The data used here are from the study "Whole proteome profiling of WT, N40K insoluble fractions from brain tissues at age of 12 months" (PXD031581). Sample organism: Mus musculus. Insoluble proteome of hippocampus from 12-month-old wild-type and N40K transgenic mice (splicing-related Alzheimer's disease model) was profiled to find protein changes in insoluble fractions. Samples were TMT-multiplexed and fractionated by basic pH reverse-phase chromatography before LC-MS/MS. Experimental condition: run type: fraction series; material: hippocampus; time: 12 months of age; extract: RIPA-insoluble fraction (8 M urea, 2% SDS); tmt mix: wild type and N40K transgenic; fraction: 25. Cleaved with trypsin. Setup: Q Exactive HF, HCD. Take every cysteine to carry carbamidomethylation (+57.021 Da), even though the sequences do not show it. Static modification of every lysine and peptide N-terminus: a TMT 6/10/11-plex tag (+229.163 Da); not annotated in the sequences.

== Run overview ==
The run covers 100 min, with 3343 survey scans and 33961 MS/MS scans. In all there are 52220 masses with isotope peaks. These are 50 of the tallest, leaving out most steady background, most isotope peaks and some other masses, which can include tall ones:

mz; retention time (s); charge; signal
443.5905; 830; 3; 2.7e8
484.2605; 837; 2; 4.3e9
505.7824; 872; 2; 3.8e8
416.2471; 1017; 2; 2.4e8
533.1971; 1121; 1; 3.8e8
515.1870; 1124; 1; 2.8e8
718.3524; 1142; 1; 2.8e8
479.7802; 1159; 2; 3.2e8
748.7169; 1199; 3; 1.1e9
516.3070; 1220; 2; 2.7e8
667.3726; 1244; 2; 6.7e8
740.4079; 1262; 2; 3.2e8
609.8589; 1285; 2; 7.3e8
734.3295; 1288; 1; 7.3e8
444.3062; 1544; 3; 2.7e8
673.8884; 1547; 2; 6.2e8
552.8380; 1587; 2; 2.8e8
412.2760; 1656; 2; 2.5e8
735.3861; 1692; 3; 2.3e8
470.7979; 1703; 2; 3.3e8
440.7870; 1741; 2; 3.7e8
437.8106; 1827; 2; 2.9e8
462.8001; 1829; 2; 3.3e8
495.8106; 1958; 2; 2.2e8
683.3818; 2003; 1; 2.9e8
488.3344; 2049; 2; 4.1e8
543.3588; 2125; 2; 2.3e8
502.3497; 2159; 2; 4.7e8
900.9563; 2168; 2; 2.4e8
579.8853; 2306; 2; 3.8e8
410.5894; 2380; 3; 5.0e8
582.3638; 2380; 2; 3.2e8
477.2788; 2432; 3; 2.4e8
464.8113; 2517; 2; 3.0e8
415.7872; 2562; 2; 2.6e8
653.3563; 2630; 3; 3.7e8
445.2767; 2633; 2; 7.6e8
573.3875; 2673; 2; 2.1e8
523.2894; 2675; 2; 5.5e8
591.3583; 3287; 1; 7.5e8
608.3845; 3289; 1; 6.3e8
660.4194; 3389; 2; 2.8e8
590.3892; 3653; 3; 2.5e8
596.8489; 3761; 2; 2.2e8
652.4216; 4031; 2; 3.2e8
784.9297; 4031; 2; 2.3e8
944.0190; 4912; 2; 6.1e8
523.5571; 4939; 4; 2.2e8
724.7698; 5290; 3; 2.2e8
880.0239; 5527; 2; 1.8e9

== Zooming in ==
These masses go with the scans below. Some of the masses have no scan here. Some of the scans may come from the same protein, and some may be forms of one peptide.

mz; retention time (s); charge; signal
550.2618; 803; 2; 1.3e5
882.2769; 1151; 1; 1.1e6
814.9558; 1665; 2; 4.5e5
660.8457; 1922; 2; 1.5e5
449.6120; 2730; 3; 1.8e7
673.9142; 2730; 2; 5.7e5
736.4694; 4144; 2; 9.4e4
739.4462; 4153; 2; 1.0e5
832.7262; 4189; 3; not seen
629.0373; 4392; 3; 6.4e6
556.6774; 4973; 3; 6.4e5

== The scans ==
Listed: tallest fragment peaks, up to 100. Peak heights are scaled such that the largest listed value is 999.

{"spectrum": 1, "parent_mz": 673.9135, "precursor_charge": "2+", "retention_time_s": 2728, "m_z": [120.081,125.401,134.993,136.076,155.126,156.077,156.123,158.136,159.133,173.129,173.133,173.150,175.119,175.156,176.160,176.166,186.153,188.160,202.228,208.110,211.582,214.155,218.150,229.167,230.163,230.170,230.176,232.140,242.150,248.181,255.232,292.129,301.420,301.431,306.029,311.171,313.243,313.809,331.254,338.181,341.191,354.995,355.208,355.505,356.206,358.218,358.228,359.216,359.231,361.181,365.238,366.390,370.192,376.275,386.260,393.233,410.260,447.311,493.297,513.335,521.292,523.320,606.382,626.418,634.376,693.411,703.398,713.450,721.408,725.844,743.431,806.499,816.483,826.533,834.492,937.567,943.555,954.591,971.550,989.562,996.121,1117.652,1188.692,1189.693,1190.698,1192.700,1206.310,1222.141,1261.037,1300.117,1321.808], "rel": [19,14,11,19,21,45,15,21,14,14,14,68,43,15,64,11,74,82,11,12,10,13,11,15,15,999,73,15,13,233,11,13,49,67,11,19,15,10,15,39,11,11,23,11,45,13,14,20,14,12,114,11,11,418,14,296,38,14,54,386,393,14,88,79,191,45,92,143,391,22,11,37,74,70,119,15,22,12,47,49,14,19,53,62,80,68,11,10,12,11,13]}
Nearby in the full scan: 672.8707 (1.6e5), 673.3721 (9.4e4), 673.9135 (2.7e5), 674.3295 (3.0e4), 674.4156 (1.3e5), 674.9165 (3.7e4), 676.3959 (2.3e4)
What it could be:
- YQLSIHK, 0.99
Peaks accounted for: 230.170 = tag ion; 376.275 = y1; 521.292 = b2; 721.408 = b4; 513.335 = y2; 393.233 = b1; 634.376 = b3; 713.450 = y4; 834.492 = b5; 365.238 = a1; 703.398 = b4-H2O; 606.382 = a3; 626.418 = y3; 816.483 = b5-H2O; 826.533 = y5; 493.297 = a2; 971.550 = b6; 693.411 = a4; 338.181 = internal-SIH; 806.499 = a5; 943.555 = a6; 136.076 = imm. Y; 937.567 = y6-NH3; 242.150 = internal-QL; 214.155 = internal-QL-CO; 954.591 = y6

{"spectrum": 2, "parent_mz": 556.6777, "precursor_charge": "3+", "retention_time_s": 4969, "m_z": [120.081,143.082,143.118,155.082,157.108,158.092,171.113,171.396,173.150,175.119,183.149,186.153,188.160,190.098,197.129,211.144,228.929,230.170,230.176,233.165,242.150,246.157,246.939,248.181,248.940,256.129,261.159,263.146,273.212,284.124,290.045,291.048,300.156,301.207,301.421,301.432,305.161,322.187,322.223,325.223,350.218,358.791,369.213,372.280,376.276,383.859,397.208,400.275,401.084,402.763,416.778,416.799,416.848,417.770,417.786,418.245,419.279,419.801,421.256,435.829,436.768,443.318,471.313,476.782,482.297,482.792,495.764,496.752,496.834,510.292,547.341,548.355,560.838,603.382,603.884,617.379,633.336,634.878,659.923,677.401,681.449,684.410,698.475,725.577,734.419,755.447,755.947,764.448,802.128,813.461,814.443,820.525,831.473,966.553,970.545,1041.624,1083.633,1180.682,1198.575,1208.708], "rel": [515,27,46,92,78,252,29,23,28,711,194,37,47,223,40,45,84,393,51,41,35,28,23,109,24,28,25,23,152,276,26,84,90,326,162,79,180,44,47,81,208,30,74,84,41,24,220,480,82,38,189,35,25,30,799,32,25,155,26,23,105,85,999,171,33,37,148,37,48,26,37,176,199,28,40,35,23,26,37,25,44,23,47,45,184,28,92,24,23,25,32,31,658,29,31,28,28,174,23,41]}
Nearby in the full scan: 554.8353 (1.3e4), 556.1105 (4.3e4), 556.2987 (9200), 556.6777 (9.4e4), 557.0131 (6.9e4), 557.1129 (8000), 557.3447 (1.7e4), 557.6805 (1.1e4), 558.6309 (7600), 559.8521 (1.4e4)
What it could be:
- AVAPLRPGELLFR, 0.99
Peaks accounted for: 471.313 = b3; 175.119 = y1; 831.473 = y7; 120.081 = imm. F; 400.275 = b2; 230.170 = tag ion; 301.207 = b1; 284.124 = internal-PGE; 158.092 = y1-NH3; 397.208 = internal-PGEL; 560.838 = b9++; 183.149 = internal-PL-CO; 734.419 = y6; 305.161 = y2-NH3; 548.355 = y4; 1180.682 = y10-NH3; 273.212 = a1; 155.082 = internal-PG; 300.156 = internal-GEL; 443.318 = a3; 372.280 = a2; 157.108 = y1-H2O; 143.118 = internal-VA-CO; 211.144 = internal-PL; 322.187 = y2; 681.449 = b5; 233.165 = internal-LF-CO; 617.379 = b10++; 814.443 = y7-NH3; 418.245 = y3-NH3; 820.525 = b6-NH3; 970.545 = y8-NH3; 171.113 = internal-VA; 1083.633 = y9-NH3; 510.292 = internal-PGELL; 634.878 = y11++; 419.279 = b6++; 813.461 = y7-H2O; 261.159 = internal-LF; 677.401 = y5; 684.410 = y12++

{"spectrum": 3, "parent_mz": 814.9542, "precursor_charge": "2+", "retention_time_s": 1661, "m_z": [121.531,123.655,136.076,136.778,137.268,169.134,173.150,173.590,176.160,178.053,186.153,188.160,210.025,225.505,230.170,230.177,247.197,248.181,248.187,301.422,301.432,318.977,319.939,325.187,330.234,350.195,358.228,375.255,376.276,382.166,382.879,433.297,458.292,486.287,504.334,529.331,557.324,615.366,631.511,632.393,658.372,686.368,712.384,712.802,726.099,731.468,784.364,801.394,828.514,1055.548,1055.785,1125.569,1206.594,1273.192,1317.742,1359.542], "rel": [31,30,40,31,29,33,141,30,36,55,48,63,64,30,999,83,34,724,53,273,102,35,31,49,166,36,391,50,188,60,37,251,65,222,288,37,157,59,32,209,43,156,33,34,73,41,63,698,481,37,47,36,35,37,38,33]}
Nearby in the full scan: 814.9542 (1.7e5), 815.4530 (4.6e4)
What it could be:
- QQAEDPVQAGK, 0.99
Peaks accounted for: 230.170 = tag ion; 801.394 = b5; 828.514 = y6; 358.228 = b1; 504.334 = y3; 433.297 = y2; 486.287 = b2; 632.393 = y4; 376.276 = y1; 330.234 = a1; 557.324 = b3; 686.368 = b4; 458.292 = a2; 784.364 = b5-NH3; 615.366 = y4-NH3; 325.187 = internal-PVQ; 658.372 = a4; 731.468 = y5; 1055.548 = y8-NH3; 529.331 = a3; 1125.569 = b8

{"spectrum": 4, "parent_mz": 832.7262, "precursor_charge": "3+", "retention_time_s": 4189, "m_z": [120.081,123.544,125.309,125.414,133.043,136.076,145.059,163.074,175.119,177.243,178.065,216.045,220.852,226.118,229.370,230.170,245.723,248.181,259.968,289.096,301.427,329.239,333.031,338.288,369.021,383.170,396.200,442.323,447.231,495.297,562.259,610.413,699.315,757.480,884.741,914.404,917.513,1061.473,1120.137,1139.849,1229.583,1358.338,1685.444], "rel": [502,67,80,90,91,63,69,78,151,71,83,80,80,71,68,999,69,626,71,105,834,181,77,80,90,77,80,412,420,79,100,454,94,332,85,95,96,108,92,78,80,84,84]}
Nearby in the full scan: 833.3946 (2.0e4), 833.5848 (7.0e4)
What it could be:
- VIPAFM(+15.99)CQAGDFTNHN(+0.98)GTGGR, 0.98
Peaks accounted for: 230.170 = tag ion; 120.081 = imm. F; 610.413 = b4; 447.231 = y5; 442.323 = b2; 757.480 = b5; 329.239 = b1; 175.119 = y1; 1061.473 = y10; 562.259 = y6; 914.404 = y9; 699.315 = y7; 133.043 = imm. C(cam)

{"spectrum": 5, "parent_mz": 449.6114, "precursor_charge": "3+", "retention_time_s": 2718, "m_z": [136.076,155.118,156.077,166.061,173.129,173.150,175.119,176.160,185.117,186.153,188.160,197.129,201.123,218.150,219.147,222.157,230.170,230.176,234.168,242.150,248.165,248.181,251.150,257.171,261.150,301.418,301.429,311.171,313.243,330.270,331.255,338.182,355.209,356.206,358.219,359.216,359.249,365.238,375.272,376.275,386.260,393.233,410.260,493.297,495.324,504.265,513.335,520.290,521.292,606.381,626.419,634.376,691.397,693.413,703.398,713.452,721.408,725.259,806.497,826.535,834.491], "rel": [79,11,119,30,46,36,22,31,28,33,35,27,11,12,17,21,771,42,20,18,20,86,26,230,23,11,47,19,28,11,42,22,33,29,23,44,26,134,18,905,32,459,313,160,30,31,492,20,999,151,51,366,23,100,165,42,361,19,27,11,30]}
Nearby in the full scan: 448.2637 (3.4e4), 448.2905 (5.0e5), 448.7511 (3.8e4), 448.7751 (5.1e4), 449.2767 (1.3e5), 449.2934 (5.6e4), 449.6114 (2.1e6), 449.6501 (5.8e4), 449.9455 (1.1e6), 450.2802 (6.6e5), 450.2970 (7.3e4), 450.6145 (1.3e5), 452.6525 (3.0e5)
Same neutral mass as scan 1, in a different charge state and at about the same time. Shared peaks include that scan's b3, b4, b5, y1, y2, y3, y4 and y5.
What it could be:
- YQLSIHK, 0.99
Peaks accounted for: 521.292 = b2; 376.275 = y1; 230.170 = tag ion; 513.335 = y2; 393.233 = b1; 634.376 = b3; 721.408 = b4; 257.171 = y2++; 703.398 = b4-H2O; 493.297 = a2; 606.381 = a3; 365.238 = a1; 693.413 = a4; 136.076 = imm. Y; 626.419 = y3; 173.129 = internal-LS-CO; 713.452 = y4; 504.265 = b2-NH3; 834.491 = b5; 495.324 = y2-H2O; 806.497 = a5; 251.150 = internal-IH; 359.249 = y1-NH3; 338.182 = internal-SIH; 242.150 = internal-QL; 826.535 = y5; 201.123 = internal-LS

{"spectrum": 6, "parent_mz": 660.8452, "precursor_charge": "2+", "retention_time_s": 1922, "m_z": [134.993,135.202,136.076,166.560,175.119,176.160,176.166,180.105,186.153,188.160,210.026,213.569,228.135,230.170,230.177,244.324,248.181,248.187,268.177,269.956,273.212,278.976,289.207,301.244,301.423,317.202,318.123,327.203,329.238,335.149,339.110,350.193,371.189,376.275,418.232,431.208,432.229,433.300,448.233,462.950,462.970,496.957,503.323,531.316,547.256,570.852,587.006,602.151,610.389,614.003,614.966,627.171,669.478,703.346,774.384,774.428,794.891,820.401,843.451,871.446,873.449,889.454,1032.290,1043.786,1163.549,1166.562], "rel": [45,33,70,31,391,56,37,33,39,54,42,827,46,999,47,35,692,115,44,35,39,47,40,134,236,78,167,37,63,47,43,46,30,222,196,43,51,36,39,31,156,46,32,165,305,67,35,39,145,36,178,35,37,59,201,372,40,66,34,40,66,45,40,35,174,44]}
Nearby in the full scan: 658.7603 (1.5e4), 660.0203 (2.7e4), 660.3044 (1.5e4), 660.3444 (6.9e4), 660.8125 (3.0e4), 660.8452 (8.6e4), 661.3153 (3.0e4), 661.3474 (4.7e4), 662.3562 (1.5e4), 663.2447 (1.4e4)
What it could be:
- SDDGVAVICR, 0.99
Peaks accounted for: 230.170 = tag ion; 175.119 = y1; 774.428 = y7; 547.256 = b3; 774.384 = b6; 318.123 = y2-NH3; 317.202 = b1; 873.449 = b7; 703.346 = b5; 432.229 = b2; 335.149 = y2; 228.135 = internal-GVA; 889.454 = y8; 431.208 = y3-NH3; 871.446 = y8-H2O; 289.207 = a1; 448.233 = y3; 327.203 = internal-GVAV

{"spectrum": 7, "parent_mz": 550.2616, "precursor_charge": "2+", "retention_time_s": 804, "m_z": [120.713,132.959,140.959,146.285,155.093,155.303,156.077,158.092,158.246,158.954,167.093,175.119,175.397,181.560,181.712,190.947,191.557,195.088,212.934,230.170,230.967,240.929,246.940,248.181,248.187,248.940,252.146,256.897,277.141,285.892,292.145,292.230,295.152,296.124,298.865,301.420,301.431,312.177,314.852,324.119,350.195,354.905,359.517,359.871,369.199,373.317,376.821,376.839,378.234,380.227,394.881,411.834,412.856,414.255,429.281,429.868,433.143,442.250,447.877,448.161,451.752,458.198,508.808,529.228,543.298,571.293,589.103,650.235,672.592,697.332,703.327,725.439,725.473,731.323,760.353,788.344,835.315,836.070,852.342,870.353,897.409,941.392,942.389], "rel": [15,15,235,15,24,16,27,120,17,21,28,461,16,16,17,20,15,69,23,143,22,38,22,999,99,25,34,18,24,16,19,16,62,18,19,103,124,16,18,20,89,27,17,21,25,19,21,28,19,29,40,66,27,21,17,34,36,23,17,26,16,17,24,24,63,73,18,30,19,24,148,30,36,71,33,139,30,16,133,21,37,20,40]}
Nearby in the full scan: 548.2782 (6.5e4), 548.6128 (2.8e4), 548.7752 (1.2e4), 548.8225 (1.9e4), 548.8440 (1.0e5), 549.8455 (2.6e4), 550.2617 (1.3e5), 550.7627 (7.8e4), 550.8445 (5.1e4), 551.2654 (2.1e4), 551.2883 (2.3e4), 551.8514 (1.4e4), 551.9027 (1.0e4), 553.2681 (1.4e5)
What it could be: unidentified

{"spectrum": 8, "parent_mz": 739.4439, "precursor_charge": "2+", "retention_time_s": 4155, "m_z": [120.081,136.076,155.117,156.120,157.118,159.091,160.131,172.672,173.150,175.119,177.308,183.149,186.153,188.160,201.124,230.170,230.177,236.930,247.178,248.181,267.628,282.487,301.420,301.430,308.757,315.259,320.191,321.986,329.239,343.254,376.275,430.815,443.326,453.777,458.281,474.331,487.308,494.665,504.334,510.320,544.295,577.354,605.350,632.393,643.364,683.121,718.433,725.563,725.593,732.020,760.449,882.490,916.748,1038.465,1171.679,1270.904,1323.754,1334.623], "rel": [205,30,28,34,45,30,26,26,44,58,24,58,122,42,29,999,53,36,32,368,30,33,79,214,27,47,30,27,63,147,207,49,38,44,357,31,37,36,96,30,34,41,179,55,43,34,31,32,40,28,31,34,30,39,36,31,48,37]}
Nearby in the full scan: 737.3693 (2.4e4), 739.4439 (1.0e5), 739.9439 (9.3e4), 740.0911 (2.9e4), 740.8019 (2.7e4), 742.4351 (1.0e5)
What it could be:
- LDFIQQQK, 0.99
Peaks accounted for: 230.170 = tag ion; 458.281 = b2; 376.275 = y1; 120.081 = imm. F; 605.350 = b3; 343.254 = b1; 504.334 = y2; 632.393 = y3; 315.259 = a1; 577.354 = a3; 487.308 = y2-NH3; 718.433 = b4; 760.449 = y4

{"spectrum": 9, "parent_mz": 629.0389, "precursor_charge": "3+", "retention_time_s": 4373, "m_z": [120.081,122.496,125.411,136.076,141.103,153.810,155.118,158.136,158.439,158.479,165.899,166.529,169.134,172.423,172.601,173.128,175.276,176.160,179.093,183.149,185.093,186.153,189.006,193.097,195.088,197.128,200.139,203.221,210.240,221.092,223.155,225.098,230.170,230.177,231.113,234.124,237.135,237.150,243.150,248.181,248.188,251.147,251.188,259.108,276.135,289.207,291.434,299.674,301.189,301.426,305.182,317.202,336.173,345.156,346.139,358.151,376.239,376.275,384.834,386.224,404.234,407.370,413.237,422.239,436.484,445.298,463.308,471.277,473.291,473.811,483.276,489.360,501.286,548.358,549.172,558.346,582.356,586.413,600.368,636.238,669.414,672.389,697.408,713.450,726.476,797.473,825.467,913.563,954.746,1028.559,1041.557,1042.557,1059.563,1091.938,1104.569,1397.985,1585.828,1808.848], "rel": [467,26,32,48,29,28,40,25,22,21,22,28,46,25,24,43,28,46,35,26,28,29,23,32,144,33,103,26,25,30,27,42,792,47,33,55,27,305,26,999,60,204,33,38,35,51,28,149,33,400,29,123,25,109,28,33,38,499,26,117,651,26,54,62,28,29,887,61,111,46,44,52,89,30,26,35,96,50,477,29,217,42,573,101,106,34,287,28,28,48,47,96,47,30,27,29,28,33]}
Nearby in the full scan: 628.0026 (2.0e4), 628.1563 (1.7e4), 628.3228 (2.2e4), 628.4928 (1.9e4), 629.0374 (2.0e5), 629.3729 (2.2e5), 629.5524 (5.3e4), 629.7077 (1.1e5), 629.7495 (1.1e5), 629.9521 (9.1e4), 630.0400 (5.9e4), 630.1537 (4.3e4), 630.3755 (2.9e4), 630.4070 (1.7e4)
What it could be:
- SSPPVQFSLLHSK, 0.99
Peaks accounted for: 463.308 = y2; 230.170 = tag ion; 404.234 = b2; 697.408 = b5; 376.275 = y1; 600.368 = y3; 120.081 = imm. F; 825.467 = b6; 669.414 = a5; 317.202 = b1; 386.224 = b2-H2O; 473.291 = a3; 713.450 = y4; 582.356 = y3-H2O; 501.286 = b3; 422.239 = internal-PPVQ; 289.207 = a1; 1041.557 = b8-H2O; 1059.563 = b8; 169.134 = internal-PV-CO; 483.276 = b3-H2O; 225.098 = internal-HS; 376.239 = a2; 276.135 = internal-QF; 797.473 = a6; 197.128 = internal-PV; 445.298 = y2-H2O; 185.093 = internal-SP; 913.563 = y6; 223.155 = y2-H2O++

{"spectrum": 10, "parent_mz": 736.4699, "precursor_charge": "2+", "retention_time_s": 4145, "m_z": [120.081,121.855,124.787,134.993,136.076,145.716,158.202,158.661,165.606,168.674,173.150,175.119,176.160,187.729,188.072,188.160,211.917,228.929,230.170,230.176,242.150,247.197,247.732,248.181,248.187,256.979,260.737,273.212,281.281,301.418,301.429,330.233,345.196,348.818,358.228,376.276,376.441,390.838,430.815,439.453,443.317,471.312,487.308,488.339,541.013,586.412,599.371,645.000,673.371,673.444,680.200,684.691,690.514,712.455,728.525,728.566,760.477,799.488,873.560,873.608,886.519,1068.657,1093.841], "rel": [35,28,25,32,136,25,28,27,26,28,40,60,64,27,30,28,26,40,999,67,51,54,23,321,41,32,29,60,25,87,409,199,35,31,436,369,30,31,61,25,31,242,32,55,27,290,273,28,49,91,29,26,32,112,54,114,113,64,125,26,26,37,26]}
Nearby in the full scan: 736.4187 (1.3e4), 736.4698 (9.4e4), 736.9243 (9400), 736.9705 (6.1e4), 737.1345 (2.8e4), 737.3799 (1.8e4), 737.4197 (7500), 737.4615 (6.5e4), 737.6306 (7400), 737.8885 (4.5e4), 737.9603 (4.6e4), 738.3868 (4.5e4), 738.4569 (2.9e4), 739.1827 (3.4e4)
What it could be:
- QLQLSSPLK, 0.99
Peaks accounted for: 230.170 = tag ion; 358.228 = b1; 376.276 = y1; 586.412 = y3; 599.371 = b3; 471.312 = b2; 330.233 = a1; 873.560 = y6; 760.477 = y5; 712.455 = b4; 673.444 = y4; 799.488 = b5; 443.317 = a2; 886.519 = b6

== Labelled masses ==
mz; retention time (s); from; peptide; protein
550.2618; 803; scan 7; unknown; -
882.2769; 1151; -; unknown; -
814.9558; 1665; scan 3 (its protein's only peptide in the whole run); QQAEDPVQAGK; Cep164 (rests on one peptide)
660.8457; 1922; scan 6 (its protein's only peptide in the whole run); SDDGVAVICR; Cadm2 (rests on one peptide)
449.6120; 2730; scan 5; YQLSIHK; Atp1a1
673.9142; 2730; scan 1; YQLSIHK; Atp1a1
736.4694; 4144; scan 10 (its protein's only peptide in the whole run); QLQLSSPLK; Mbd1 (rests on one peptide)
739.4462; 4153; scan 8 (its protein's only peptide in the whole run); LDFIQQQK; Omp (rests on one peptide)
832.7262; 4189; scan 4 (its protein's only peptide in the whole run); VIPAFM(+15.99)CQAGDFTNHN(+0.98)GTGGR; Ppif (rests on one peptide)
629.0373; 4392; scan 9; SSPPVQFSLLHSK; Ap2a1
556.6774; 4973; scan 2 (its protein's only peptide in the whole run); AVAPLRPGELLFR; Smyd3 (rests on one peptide)